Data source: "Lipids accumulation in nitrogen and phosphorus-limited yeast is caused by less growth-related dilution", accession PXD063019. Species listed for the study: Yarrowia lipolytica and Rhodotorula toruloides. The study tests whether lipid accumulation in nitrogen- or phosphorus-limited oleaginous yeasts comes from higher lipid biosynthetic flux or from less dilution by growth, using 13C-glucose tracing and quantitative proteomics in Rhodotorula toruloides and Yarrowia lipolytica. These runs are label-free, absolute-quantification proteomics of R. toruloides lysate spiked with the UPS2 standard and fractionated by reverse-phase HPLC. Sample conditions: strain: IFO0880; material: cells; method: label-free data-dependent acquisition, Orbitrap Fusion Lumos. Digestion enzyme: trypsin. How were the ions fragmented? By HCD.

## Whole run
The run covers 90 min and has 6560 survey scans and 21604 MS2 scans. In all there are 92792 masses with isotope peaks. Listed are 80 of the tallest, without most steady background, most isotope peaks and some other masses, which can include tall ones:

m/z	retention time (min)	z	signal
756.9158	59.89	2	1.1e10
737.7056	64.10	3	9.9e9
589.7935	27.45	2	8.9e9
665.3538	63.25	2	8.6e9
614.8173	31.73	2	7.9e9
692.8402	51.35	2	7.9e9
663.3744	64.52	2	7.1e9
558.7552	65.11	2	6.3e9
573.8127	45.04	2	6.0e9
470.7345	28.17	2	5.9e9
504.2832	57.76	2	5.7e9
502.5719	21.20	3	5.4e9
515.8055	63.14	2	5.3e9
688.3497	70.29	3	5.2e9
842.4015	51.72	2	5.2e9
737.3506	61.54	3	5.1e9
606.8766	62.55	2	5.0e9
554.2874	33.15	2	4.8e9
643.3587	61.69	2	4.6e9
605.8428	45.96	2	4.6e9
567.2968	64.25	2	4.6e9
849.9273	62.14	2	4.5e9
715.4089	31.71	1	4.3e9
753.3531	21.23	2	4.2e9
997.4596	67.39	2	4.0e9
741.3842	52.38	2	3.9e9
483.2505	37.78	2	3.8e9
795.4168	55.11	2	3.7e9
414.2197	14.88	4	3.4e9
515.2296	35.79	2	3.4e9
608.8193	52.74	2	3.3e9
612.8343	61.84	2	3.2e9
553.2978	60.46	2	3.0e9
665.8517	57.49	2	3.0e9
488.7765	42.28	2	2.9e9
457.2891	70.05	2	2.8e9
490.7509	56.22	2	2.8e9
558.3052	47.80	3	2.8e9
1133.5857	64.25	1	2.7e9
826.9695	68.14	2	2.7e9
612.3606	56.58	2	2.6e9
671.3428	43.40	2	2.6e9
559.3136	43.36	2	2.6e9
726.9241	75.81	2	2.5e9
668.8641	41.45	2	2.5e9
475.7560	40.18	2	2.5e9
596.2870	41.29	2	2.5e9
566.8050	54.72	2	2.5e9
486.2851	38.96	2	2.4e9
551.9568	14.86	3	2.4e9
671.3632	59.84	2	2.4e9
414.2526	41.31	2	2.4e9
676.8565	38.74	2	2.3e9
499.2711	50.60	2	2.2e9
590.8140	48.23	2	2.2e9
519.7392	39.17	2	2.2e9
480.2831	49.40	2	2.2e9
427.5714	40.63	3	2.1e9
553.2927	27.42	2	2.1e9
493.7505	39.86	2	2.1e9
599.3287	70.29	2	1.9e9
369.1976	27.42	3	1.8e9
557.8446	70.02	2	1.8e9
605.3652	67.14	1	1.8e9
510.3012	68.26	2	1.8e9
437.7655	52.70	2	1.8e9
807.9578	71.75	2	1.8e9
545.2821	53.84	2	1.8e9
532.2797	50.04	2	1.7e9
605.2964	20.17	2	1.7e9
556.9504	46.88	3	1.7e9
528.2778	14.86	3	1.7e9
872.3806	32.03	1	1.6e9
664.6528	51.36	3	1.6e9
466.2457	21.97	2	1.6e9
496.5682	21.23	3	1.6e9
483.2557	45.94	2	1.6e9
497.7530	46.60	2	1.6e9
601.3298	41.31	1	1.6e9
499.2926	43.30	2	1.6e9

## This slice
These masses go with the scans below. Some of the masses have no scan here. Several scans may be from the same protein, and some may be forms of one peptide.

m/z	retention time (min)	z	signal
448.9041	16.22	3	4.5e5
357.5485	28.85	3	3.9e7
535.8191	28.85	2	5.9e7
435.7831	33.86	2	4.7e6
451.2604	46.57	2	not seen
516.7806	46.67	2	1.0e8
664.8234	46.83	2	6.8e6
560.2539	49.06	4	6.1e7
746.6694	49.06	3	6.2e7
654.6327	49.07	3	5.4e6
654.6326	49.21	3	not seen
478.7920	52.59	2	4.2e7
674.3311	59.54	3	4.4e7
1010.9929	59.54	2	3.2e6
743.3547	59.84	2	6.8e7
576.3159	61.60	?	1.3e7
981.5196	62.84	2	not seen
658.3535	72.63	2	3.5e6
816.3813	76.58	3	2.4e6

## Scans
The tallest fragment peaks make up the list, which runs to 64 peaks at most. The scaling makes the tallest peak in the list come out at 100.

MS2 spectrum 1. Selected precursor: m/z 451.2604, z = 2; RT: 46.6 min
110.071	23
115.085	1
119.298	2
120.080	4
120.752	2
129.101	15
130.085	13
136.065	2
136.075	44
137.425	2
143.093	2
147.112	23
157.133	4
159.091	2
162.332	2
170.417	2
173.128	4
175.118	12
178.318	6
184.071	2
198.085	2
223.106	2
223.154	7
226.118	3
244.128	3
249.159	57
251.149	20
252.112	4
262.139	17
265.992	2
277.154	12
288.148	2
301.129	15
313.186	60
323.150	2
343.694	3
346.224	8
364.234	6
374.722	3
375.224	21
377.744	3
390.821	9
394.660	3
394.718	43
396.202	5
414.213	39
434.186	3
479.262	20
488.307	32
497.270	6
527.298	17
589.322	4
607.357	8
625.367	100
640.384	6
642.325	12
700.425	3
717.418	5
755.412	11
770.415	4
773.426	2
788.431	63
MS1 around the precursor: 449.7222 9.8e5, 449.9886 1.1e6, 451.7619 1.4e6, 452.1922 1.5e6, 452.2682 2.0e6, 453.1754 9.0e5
Fragment annotation:
- immonium H, 110.07
- y1-H2O, 129.10
- y1-NH3, 130.09
- immonium Y, 136.08
- y1, 147.11
- internal-HL-CO, 223.15
- y2-H2O, 244.13
- a2, 249.16
- internal-HL, 251.15
- y2, 262.14
- b2, 277.15
- internal-YH, 301.13
- y5(2+), 313.19
- internal-HLL, 364.23
- y3, 375.22
- y6(2+), 394.72
- b3-H2O, 396.20
- b3, 414.21
- internal-HLLD, 479.26
- y4, 488.31
- b4, 527.30
- y5-H2O, 607.36
- y5, 625.37
- b5, 640.38
- b6, 755.41
- y6-H2O, 770.42
- y6, 788.43
First choice: IYHLLDK
How sure: 99%
Source protein: Cysteine synthase 1 (AAT19DRAFT_12031, A0A2T0AF42)

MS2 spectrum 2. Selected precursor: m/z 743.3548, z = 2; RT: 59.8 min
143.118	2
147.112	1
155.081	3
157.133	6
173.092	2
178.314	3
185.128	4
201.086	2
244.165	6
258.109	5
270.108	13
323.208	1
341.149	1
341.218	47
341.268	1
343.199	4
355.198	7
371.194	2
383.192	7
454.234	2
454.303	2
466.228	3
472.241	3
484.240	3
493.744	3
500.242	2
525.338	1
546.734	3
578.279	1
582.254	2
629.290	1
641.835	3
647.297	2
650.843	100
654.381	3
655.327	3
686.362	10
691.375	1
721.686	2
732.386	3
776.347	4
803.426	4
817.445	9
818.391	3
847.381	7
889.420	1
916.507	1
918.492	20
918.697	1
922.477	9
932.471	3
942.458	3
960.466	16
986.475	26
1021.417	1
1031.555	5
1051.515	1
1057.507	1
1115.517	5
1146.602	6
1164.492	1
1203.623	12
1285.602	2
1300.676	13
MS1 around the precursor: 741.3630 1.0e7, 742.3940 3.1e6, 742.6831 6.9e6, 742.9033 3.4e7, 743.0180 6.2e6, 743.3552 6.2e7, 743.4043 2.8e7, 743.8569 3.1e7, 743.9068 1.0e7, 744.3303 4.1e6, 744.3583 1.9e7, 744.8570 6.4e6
Fragment annotation:
- a2, 173.09
- b2, 201.09
- b3, 258.11
- a4, 343.20
- b4, 371.19
- a5, 472.24
- y8(2+), 493.74
- b5, 500.24
- y5, 655.33
- y6, 818.39
- y7, 889.42
- y8-CH4SO, 922.48
- y8, 986.48
- y9-CH4SO, 1051.52
- y9, 1115.52
- y11, 1285.60
First choice: AEGLEPAYSFM[Oxidation]VR
How sure: 90%
Source protein: assimilatory sulfite reductase (NADPH) (FGENESH: predicted gene_1.333, A0A0K3C730)
Likely also present: IAPGDITYEALPPK (2+, m/z 742.90): y1 147.11, b2 185.13, y2 244.17, y3 341.22, y4 454.30, y5 525.34, y6 654.38, y7 817.45, y8 918.49, b9 960.47, y10 1146.60, y11 1203.62, y12 1300.68

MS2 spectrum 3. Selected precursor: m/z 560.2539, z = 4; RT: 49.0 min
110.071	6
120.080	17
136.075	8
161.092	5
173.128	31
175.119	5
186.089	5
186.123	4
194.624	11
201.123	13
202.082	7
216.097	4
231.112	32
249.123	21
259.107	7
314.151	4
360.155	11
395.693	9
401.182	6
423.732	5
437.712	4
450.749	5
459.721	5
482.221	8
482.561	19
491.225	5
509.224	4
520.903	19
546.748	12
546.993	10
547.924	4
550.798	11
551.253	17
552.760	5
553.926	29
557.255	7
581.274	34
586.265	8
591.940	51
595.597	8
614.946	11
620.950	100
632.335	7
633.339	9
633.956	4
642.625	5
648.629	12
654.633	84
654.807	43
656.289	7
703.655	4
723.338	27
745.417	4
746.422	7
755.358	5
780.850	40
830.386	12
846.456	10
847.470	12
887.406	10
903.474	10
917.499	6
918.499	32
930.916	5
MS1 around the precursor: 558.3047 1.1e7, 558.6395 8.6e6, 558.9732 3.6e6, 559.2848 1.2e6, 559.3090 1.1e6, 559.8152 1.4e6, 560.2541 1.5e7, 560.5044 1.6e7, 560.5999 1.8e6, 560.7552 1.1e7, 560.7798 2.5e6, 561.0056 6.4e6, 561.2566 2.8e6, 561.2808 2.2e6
Fragment annotation:
- immonium H, 110.07
- immonium F, 120.08
- y1, 175.12
- y3(2+), 194.62
- internal-SN, 202.08
- a2, 249.12
- b2-H2O, 259.11
- b3-H2O, 360.16
- y7(2+), 395.69
- y8(2+), 459.72
- y12(3+), 482.56
- y17(4+), 491.23
- y13(3+), 520.90
- y9(2+), 552.76
- y14(3+), 553.93
- y10(2+), 581.27
- y15(3+), 591.94
- y16(3+), 620.95
- y17(3+), 654.63
- y11(2+), 654.81
- y18(3+), 703.66
- y12(2+), 723.34
- y13(2+), 780.85
- y14(2+), 830.39
- y15(2+), 887.41
- y16(2+), 930.92
First choice: EFTSNVDHFGWQTGEDGRR
How sure: 99%
Source protein: assimilatory sulfite reductase (NADPH) (FGENESH: predicted gene_1.333, A0A0K3C730)

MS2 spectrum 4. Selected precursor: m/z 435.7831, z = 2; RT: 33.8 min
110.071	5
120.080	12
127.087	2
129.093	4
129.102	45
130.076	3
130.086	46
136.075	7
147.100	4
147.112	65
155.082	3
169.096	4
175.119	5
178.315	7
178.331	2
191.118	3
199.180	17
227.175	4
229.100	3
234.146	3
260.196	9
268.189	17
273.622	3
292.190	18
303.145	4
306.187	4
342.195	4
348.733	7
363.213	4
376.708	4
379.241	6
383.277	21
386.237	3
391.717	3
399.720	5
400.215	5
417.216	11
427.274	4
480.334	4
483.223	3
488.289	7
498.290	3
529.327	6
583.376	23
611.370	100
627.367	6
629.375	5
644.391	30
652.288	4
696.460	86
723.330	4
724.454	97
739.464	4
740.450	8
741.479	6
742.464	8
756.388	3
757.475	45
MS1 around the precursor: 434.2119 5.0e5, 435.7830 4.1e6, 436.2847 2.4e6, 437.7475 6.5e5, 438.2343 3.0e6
Fragment annotation:
- y1-H2O, 129.10
- y1-NH3, 130.09
- y1, 147.11
- a2, 199.18
- b2, 227.18
- internal-PM, 229.10
- y2, 260.20
- b5(2+), 306.19
- y6(2+), 379.24
- b3, 383.28
- precursor-NH3(2+), 427.27
- b4, 480.33
- y4, 488.29
- a5, 583.38
- b5, 611.37
- y5-NH3, 627.37
- y5, 644.39
- a6, 696.46
- b6, 724.45
- y6-NH3, 740.45
- y6, 757.48
First choice: ILRPMIK
How sure: 99%
Source protein: assimilatory sulfite reductase (NADPH) (FGENESH: predicted gene_1.333, A0A0K3C730)

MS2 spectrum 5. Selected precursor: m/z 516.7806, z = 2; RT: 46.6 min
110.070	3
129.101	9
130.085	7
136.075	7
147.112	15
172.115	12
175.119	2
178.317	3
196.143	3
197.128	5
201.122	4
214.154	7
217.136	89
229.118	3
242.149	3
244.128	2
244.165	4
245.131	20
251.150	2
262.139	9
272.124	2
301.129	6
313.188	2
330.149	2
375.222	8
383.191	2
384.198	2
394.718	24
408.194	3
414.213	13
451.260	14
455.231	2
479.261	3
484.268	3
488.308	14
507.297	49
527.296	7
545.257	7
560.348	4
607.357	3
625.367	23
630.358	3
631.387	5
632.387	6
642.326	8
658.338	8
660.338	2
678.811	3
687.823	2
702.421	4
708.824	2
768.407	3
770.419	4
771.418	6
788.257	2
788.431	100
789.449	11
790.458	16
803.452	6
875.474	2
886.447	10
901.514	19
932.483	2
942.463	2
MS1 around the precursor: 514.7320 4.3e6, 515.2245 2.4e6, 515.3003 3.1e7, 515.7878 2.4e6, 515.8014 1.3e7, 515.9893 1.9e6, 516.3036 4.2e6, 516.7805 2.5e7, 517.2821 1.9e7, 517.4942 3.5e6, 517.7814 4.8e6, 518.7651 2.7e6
Against scan 1, this peptide measures about 131.04 Da heavier. Shared peaks include scan 1's y1, y2, y3, y4, y5, y5(2+), y6 and y6(2+). Moved by the same mass: that scan's b2 to 408.19 (b3 here), b3 to 545.26 (b4 here), b4 to 658.34 (b5 here), b5 to 771.42 (b6 here), b6 to 886.45 (b7 here).
Fragment annotation:
- immonium H, 110.07
- y1-H2O, 129.10
- y1-NH3, 130.09
- immonium Y, 136.08
- y1, 147.11
- internal-LD-CO, 201.12
- a2, 217.14
- internal-LD, 229.12
- y2-H2O, 244.13
- b2, 245.13
- internal-HL, 251.15
- y2, 262.14
- internal-YH, 301.13
- y5(2+), 313.19
- y3, 375.22
- y6(2+), 394.72
- b3, 408.19
- internal-IYH, 414.21
- y7(2+), 451.26
- internal-HLLD, 479.26
- y4, 488.31
- internal-IYHL, 527.30
- b4, 545.26
- y5-H2O, 607.36
- y5, 625.37
- b5, 658.34
- y6-H2O, 770.42
- b6, 771.42
- y6, 788.43
- b7, 886.45
- y7, 901.51
First choice: MIYHLLDK
How sure: 99%
Source protein: Cysteine synthase 1 (AAT19DRAFT_12031, A0A2T0AF42)

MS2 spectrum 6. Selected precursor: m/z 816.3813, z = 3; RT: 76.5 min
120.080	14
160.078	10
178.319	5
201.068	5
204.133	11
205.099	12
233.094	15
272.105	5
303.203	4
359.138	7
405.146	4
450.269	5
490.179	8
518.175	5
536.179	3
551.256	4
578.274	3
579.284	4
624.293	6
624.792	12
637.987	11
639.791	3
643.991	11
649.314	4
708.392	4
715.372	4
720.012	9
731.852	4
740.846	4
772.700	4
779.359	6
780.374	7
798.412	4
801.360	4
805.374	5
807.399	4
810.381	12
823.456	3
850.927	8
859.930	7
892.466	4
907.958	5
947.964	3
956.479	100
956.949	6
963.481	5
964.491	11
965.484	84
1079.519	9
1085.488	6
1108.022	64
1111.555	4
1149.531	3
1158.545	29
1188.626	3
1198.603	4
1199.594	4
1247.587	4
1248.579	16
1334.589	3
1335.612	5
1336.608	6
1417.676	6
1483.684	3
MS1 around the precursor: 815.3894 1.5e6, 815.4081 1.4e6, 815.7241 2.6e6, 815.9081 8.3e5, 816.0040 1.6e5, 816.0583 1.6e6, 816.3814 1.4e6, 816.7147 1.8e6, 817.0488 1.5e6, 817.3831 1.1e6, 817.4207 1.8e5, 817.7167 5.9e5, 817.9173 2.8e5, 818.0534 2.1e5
Fragment annotation:
- immonium F, 120.08
- y2, 204.13
- a2, 205.10
- b2, 233.09
- b3-H2O, 272.11
- y3, 303.20
- y4, 450.27
- a4, 490.18
- b4, 518.18
- y13(2+), 708.39
- y15(2+), 850.93
- y16(2+), 907.96
- y17(2+), 964.49
- y11, 1188.63
First choice: MTGC[Nethylmaleimide]P[Oxidation]NGC[Nethylmaleimide]ARPWAAEIAFVGK picked at isotope +2
How sure: 60%
Alternative assignments: M[Oxidation]TGC[Nethylmaleimide]PNGC[Nethylmaleimide]ARPWAAEIAFVGK picked at isotope +2 (prob. 25%)
Source protein: assimilatory sulfite reductase (NADPH) (FGENESH: predicted gene_1.333, A0A0K3C730)

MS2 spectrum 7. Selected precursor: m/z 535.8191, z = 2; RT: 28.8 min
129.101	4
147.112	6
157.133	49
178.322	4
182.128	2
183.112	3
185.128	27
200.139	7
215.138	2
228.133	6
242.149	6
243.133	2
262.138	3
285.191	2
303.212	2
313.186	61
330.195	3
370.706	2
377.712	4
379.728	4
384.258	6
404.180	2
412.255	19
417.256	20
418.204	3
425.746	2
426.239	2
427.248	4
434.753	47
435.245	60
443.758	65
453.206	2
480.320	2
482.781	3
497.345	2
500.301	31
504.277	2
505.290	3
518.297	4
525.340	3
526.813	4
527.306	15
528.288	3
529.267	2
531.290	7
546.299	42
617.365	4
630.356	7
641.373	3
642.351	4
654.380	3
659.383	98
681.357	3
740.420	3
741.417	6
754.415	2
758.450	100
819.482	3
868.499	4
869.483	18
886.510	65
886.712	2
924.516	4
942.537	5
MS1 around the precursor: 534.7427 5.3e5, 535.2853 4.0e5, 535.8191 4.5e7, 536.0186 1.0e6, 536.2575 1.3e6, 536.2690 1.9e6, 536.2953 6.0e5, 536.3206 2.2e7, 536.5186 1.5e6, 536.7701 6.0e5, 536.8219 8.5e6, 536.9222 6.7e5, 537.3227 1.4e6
Fragment annotation:
- y1-H2O, 129.10
- y1, 147.11
- a2, 157.13
- b2, 185.13
- internal-QV-CO, 200.14
- internal-LE-CO, 215.14
- internal-QV, 228.13
- internal-LQ, 242.15
- internal-LE, 243.13
- a3, 285.19
- y2, 303.21
- b3, 313.19
- y5(2+), 330.20
- y6(2+), 379.73
- a4, 384.26
- b4, 412.26
- y3, 417.26
- y7-H2O(2+), 434.75
- y7-NH3(2+), 435.25
- y7(2+), 443.76
- a5, 497.35
- y8(2+), 500.30
- b5, 525.34
- precursor-H2O(2+), 526.81
- precursor-NH3(2+), 527.31
- y4-H2O, 528.29
- y4-NH3, 529.27
- y4, 546.30
- y5-H2O, 641.37
- y5-NH3, 642.35
- b6, 654.38
- y5, 659.38
- y6-NH3, 741.42
- y6, 758.45
- y7-H2O, 868.50
- y7-NH3, 869.48
- y7, 886.51
First choice: ALQVLENRK
How sure: 99%
Source protein: alanine--glyoxylate transaminase (FGENESH: predicted gene_1.400, A0A0K3C4I8)

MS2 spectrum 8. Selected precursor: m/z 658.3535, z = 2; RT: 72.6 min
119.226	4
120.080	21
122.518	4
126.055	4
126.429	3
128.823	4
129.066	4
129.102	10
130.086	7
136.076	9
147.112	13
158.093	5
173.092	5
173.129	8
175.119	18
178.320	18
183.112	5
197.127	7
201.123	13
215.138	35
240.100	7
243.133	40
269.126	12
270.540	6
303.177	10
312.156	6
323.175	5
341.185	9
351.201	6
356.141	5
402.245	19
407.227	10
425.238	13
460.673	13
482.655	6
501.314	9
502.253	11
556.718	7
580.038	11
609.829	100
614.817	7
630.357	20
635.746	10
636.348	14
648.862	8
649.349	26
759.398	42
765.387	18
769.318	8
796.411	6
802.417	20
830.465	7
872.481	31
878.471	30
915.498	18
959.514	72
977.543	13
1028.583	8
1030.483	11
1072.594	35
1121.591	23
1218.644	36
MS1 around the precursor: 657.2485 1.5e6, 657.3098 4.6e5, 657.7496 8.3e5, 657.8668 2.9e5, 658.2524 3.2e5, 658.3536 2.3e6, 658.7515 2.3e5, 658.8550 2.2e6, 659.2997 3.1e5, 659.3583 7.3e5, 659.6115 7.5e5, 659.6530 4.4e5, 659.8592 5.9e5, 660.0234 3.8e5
Fragment annotation:
- immonium F, 120.08
- y1-NH3, 158.09
- y1, 175.12
- internal-LE-CO, 215.14
- internal-LE, 243.13
- y3, 402.25
- y11(2+), 609.83
- y5, 636.35
- precursor-H2O(2+), 649.35
- y6, 765.39
- y7, 878.47
- y8, 977.54
- y10, 1121.59
- y11, 1218.64
First choice: PPGSVLESFINR
How sure: 99%
Source protein: Cysteine synthase 1 (AAT19DRAFT_12031, A0A2T0AF42)

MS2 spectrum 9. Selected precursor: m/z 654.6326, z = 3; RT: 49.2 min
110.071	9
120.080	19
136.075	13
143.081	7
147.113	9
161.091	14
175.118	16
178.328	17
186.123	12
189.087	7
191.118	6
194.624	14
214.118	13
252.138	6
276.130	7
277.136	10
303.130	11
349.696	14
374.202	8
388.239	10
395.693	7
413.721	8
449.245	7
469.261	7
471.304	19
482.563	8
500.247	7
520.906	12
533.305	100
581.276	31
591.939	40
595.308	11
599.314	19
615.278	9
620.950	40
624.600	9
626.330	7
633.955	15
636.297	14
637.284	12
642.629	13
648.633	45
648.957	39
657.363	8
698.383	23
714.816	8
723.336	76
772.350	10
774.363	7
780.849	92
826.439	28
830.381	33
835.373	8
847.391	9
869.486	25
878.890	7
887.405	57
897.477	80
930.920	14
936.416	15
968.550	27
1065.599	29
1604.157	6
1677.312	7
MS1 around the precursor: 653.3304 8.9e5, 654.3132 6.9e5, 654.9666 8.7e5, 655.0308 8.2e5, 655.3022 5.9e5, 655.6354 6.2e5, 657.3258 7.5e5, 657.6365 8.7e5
Relative to scan 3, the neutral mass is about 276.11 Da lighter. Shared peaks include scan 3's y10(2+), y12(2+), y13(2+), y14(2+), y15(2+), y15(3+), y16(2+) and y16(3+).
Fragment annotation:
- immonium H, 110.07
- immonium F, 120.08
- a2, 161.09
- y1, 175.12
- internal-NV-CO, 186.12
- b2, 189.09
- y3(2+), 194.62
- internal-NV, 214.12
- y4(2+), 252.14
- b3, 303.13
- y3, 388.24
- y7(2+), 395.69
- y10(2+), 581.28
- y15(3+), 591.94
- y5-NH3, 615.28
- y16(3+), 620.95
- b11(2+), 637.28
- precursor-H2O(3+), 648.63
- precursor-NH3(3+), 648.96
- y12-NH3(2+), 714.82
- y12(2+), 723.34
- y13(2+), 780.85
- y14(2+), 830.38
- y15-NH3(2+), 878.89
- y15(2+), 887.41
- y16(2+), 930.92
First choice: TSNVDHFGWQTGEDGRR
How sure: 99%
Source protein: assimilatory sulfite reductase (NADPH) (FGENESH: predicted gene_1.333, A0A0K3C730)

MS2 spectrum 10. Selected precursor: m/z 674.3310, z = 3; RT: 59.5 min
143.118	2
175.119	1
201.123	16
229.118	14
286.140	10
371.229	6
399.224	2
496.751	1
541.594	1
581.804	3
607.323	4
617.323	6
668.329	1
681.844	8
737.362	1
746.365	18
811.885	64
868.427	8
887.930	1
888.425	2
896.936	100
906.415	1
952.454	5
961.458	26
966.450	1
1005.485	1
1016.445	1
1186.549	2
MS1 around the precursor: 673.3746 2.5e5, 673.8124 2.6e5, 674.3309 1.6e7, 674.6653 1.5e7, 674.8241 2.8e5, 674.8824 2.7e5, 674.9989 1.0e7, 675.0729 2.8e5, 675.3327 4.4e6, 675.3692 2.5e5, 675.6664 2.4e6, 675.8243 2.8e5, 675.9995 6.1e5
Fragment annotation:
- y1, 175.12
- a2, 201.12
- b2, 229.12
- b3, 286.14
- a4, 371.23
- b4, 399.22
- y8(2+), 496.75
- y10(2+), 581.80
- y5, 607.32
- y11(2+), 617.32
- precursor-H2O(3+), 668.33
- y12(2+), 681.84
- y13-H2O(2+), 737.36
- y13(2+), 746.37
- y14(2+), 811.89
- y15(2+), 868.43
- y16-H2O(2+), 887.93
- y16-NH3(2+), 888.43
- y16(2+), 896.94
- y17-H2O(2+), 952.45
- y17(2+), 961.46
First choice: VEGIMEEAGLRNDSITMR
How sure: 99%
Source protein: assimilatory sulfite reductase (NADPH) (FGENESH: predicted gene_1.333, A0A0K3C730)

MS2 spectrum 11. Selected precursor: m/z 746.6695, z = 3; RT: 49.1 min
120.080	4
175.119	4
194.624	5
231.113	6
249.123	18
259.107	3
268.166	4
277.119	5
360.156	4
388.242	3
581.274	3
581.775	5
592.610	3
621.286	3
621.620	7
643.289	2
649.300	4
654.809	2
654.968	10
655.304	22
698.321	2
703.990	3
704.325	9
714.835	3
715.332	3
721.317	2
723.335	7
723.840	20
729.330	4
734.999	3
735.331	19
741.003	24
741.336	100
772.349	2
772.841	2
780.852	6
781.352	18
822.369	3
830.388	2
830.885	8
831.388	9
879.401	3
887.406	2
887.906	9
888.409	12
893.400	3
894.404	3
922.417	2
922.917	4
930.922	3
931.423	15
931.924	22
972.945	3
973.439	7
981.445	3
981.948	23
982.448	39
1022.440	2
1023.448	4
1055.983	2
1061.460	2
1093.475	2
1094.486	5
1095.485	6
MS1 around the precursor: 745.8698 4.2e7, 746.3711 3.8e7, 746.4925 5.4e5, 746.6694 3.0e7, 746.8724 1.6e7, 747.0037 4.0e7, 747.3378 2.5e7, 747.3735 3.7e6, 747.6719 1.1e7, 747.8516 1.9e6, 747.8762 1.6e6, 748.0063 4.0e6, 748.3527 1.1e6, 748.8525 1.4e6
Same neutral mass as scan 3, at another charge and at about the same time. The peaks in common include that scan's y3(2+), y10(2+), y11(2+), y12(2+), y13(2+), y14(2+), y15(2+) and y16(2+).
Fragment annotation:
- immonium F, 120.08
- y1, 175.12
- y3(2+), 194.62
- a2, 249.12
- b2-H2O, 259.11
- b2, 277.12
- b3-H2O, 360.16
- y3, 388.24
- y10(2+), 581.27
- y11(2+), 654.81
- y12(2+), 723.34
- y13(2+), 780.85
- y14(2+), 830.39
- y15(2+), 887.41
- y16-NH3(2+), 922.42
- y16-NH3(2+)+i, 922.92
- y16(2+), 930.92
- y17(2+), 981.45
- b18-H2O(2+), 1023.45
First choice: EFTSNVDHFGWQTGEDGRR
How sure: 99%
Source protein: assimilatory sulfite reductase (NADPH) (FGENESH: predicted gene_1.333, A0A0K3C730)

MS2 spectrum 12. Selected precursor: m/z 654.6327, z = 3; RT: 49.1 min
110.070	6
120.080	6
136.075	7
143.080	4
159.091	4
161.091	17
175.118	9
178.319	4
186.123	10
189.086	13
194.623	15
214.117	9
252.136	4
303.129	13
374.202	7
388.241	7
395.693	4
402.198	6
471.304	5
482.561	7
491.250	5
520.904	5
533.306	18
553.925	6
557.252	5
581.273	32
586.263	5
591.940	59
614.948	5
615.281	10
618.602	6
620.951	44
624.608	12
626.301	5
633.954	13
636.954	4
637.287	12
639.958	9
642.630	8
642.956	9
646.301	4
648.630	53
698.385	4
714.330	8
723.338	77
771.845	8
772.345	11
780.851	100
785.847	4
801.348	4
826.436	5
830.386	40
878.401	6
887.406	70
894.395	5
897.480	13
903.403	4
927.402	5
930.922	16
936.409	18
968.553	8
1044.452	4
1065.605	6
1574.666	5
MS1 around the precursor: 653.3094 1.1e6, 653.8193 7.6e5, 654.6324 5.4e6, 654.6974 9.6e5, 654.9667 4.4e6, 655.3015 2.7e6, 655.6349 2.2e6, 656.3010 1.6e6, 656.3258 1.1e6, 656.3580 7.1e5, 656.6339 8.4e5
The same precursor as scan 9 and at about the same time. Recurring here: that scan's y10(2+), y12(2+), y13(2+), y14(2+), y15(2+), y15(3+), y16(2+) and y16(3+).
Fragment annotation:
- immonium H, 110.07
- immonium F, 120.08
- immonium W, 159.09
- a2, 161.09
- y1, 175.12
- internal-NV-CO, 186.12
- b2, 189.09
- y3(2+), 194.62
- internal-NV, 214.12
- y4(2+), 252.14
- b3, 303.13
- a4, 374.20
- y3, 388.24
- y7(2+), 395.69
- b4, 402.20
- y14(3+), 553.93
- y10(2+), 581.27
- y15(3+), 591.94
- y5-NH3, 615.28
- y16(3+), 620.95
- b11(2+), 637.29
- y11-NH3(2+), 646.30
- precursor-H2O(3+), 648.63
- y12-H2O(2+), 714.33
- y12(2+), 723.34
- y13-H2O(2+), 771.85
- y13-NH3(2+), 772.35
- y13(2+), 780.85
- b7, 801.35
- y14(2+), 830.39
- y15-H2O(2+), 878.40
- y15(2+), 887.41
- b16(2+), 894.40
- y16(2+), 930.92
- b9, 1044.45
- b14, 1574.67
First choice: TSNVDHFGWQTGEDGRR
How sure: 99%
Source protein: assimilatory sulfite reductase (NADPH) (FGENESH: predicted gene_1.333, A0A0K3C730)

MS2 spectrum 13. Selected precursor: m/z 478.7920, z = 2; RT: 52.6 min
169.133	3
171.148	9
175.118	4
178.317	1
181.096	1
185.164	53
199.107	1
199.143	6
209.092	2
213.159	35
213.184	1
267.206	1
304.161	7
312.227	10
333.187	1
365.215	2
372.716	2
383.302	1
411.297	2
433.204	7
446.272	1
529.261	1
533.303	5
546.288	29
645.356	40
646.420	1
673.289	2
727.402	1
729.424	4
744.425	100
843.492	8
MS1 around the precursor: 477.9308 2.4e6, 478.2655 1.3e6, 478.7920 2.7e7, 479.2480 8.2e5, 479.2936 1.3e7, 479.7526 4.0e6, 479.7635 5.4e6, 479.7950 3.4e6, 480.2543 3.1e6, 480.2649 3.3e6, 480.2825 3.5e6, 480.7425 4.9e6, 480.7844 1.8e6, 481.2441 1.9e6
Fragment annotation:
- internal-VV-CO, 171.15
- y1, 175.12
- a2, 185.16
- internal-VV, 199.14
- b2, 213.16
- y2, 304.16
- b3, 312.23
- y6(2+), 372.72
- a4, 383.30
- b4, 411.30
- y3, 433.20
- y4-NH3, 529.26
- y4, 546.29
- y5, 645.36
- y6-NH3, 727.40
- y6, 744.43
- y7, 843.49
First choice: LVVVLEER
How sure: 99%
Source protein: Autophagy-related protein 18 (Rt10032_c09g4064, A0A511KI58)

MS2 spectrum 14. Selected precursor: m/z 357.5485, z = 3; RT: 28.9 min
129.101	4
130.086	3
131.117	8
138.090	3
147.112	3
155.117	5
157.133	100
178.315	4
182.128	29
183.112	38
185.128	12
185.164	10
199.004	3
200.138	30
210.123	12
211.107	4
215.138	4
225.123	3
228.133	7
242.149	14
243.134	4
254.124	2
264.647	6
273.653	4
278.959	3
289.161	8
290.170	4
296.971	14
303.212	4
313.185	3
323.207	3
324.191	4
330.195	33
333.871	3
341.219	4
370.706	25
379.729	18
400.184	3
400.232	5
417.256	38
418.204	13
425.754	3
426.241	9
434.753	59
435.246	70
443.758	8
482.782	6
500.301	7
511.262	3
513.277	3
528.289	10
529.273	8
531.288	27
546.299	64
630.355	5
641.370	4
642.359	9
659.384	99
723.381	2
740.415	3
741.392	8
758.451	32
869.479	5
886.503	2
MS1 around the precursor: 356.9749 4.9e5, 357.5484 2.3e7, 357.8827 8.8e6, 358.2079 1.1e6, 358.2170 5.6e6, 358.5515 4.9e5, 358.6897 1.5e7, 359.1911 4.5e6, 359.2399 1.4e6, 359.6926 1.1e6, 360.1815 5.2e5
The same neutral mass as scan 7, in a different charge state and at about the same time. The peaks in common include that scan's y4, y5, y5(2+), y6, y6(2+), y7, y7(2+) and y8(2+).
Fragment annotation:
- y1-H2O, 129.10
- y1-NH3, 130.09
- y1, 147.11
- a2, 157.13
- b2, 185.13
- internal-QV-CO, 200.14
- internal-LE-CO, 215.14
- internal-LE-H2O, 225.12
- internal-QV, 228.13
- internal-LQ, 242.15
- internal-LE, 243.13
- y4-H2O(2+), 264.65
- y4(2+), 273.65
- y2, 303.21
- b3, 313.19
- y5(2+), 330.20
- y8(3+), 333.87
- internal-LQV, 341.22
- y6(2+), 379.73
- y3-NH3, 400.23
- y3, 417.26
- y7-H2O(2+), 434.75
- y7-NH3(2+), 435.25
- y7(2+), 443.76
- y8(2+), 500.30
- internal-LENR, 513.28
- y4-H2O, 528.29
- y4-NH3, 529.27
- y4, 546.30
- y5-H2O, 641.37
- y5-NH3, 642.36
- y5, 659.38
- y6, 758.45
- y7-NH3, 869.48
- y7, 886.50
First choice: ALQVLENRK
How sure: 99%
Source protein: alanine--glyoxylate transaminase (FGENESH: predicted gene_1.400, A0A0K3C4I8)

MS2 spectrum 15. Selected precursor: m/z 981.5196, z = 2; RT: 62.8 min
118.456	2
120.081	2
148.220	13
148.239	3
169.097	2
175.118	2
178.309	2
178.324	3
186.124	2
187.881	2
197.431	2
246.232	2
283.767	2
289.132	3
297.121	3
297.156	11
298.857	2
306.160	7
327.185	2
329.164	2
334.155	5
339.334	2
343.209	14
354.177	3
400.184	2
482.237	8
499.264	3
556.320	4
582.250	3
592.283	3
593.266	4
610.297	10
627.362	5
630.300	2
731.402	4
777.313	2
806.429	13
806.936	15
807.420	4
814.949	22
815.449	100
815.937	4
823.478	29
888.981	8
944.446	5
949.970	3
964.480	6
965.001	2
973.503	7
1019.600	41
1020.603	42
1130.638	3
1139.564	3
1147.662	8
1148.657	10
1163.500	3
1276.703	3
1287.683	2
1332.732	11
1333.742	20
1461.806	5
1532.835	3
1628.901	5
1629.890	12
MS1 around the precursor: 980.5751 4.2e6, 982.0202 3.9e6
Fragment annotation:
- immonium F, 120.08
- y1, 175.12
- internal-PAQ, 297.16
- a2, 306.16
- b2, 334.16
- y3, 343.21
- internal-QQP, 354.18
- internal-PAQGQ, 482.24
- y6, 556.32
- internal-PAQGQQ, 610.30
- y7, 627.36
- b5, 630.30
- y17-NH3(2+), 806.43
- y17-NH3(2+)+i, 806.94
- y17(2+), 814.95
- y9, 823.48
- y11, 1019.60
- y11+i, 1020.60
- y12-NH3, 1130.64
- b10, 1139.56
- y12, 1147.66
- y12+i, 1148.66
- y14, 1332.73
- y17, 1628.90
First choice: WFPAQGQQPVPVAGGVPAR
How sure: 99%
Source protein: FGENESH: predicted gene_12.182 protein (FGENESH: predicted gene_12.182, A0A0K3CSJ5)

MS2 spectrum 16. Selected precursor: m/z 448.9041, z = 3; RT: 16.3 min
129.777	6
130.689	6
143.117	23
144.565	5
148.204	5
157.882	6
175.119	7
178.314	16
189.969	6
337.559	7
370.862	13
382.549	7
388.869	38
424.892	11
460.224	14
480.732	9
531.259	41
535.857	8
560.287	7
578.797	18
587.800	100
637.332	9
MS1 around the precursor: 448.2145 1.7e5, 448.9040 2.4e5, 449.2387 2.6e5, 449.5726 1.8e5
Fragment annotation:
- a2, 143.12
- y1, 175.12
- y4, 460.22
- y8(2+), 480.73
- y9(2+), 531.26
- y10-H2O(2+), 578.80
- y10(2+), 587.80
- y11(2+), 637.33
First choice: AVLTTQRDNGNR
How sure: 95%
Source protein: assimilatory sulfite reductase (NADPH) (FGENESH: predicted gene_1.333, A0A0K3C730)

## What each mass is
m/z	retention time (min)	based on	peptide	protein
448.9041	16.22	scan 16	AVLTTQRDNGNR	assimilatory sulfite reductase (NADPH) (A0A0K3C730)
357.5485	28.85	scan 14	ALQVLENRK	alanine--glyoxylate transaminase (A0A0K3C4I8)
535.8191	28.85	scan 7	ALQVLENRK	alanine--glyoxylate transaminase (A0A0K3C4I8)
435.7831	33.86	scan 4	ILRPMIK	assimilatory sulfite reductase (NADPH) (A0A0K3C730)
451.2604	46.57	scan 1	IYHLLDK	Cysteine synthase 1 (A0A2T0AF42)
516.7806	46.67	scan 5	MIYHLLDK	Cysteine synthase 1 (A0A2T0AF42)
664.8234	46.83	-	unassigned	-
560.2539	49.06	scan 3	EFTSNVDHFGWQTGEDGRR	assimilatory sulfite reductase (NADPH) (A0A0K3C730)
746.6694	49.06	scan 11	EFTSNVDHFGWQTGEDGRR	assimilatory sulfite reductase (NADPH) (A0A0K3C730)
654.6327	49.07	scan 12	TSNVDHFGWQTGEDGRR	assimilatory sulfite reductase (NADPH) (A0A0K3C730)
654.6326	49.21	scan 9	TSNVDHFGWQTGEDGRR	assimilatory sulfite reductase (NADPH) (A0A0K3C730)
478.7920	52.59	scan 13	LVVVLEER	Autophagy-related protein 18 (A0A511KI58)
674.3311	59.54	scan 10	VEGIMEEAGLRNDSITMR	assimilatory sulfite reductase (NADPH) (A0A0K3C730)
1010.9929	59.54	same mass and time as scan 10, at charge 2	VEGIMEEAGLRNDSITMR	assimilatory sulfite reductase (NADPH) (A0A0K3C730)
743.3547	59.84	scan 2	AEGLEPAYSFM[Oxidation]VR	assimilatory sulfite reductase (NADPH) (A0A0K3C730)
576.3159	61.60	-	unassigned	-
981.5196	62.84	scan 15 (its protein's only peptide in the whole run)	WFPAQGQQPVPVAGGVPAR	FGENESH: predicted gene_12.182 protein (A0A0K3CSJ5) (rests on one peptide)
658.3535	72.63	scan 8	PPGSVLESFINR	Cysteine synthase 1 (A0A2T0AF42)
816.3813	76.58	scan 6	MTGC[Nethylmaleimide]P[Oxidation]NGC[Nethylmaleimide]ARPWAAEIAFVGK picked at isotope +2 (site uncertain)	assimilatory sulfite reductase (NADPH) (A0A0K3C730)

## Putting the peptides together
- Scans 1, 5 and 8: 3 peptides of Cysteine synthase 1 (AAT19DRAFT_12031, A0A2T0AF42). These scans cover residues 256-267 and 311-318 of its 388 residues.
- Scans 2, 3, 4, 6, 9, 10, 11, 12 and 16: 7 peptides of assimilatory sulfite reductase (NADPH) (FGENESH: predicted gene_1.333, A0A0K3C730). These scans cover residues 1066-1078, 1286-1297, 1336-1354, 1457-1495 and 1529-1535 of its 1573 residues.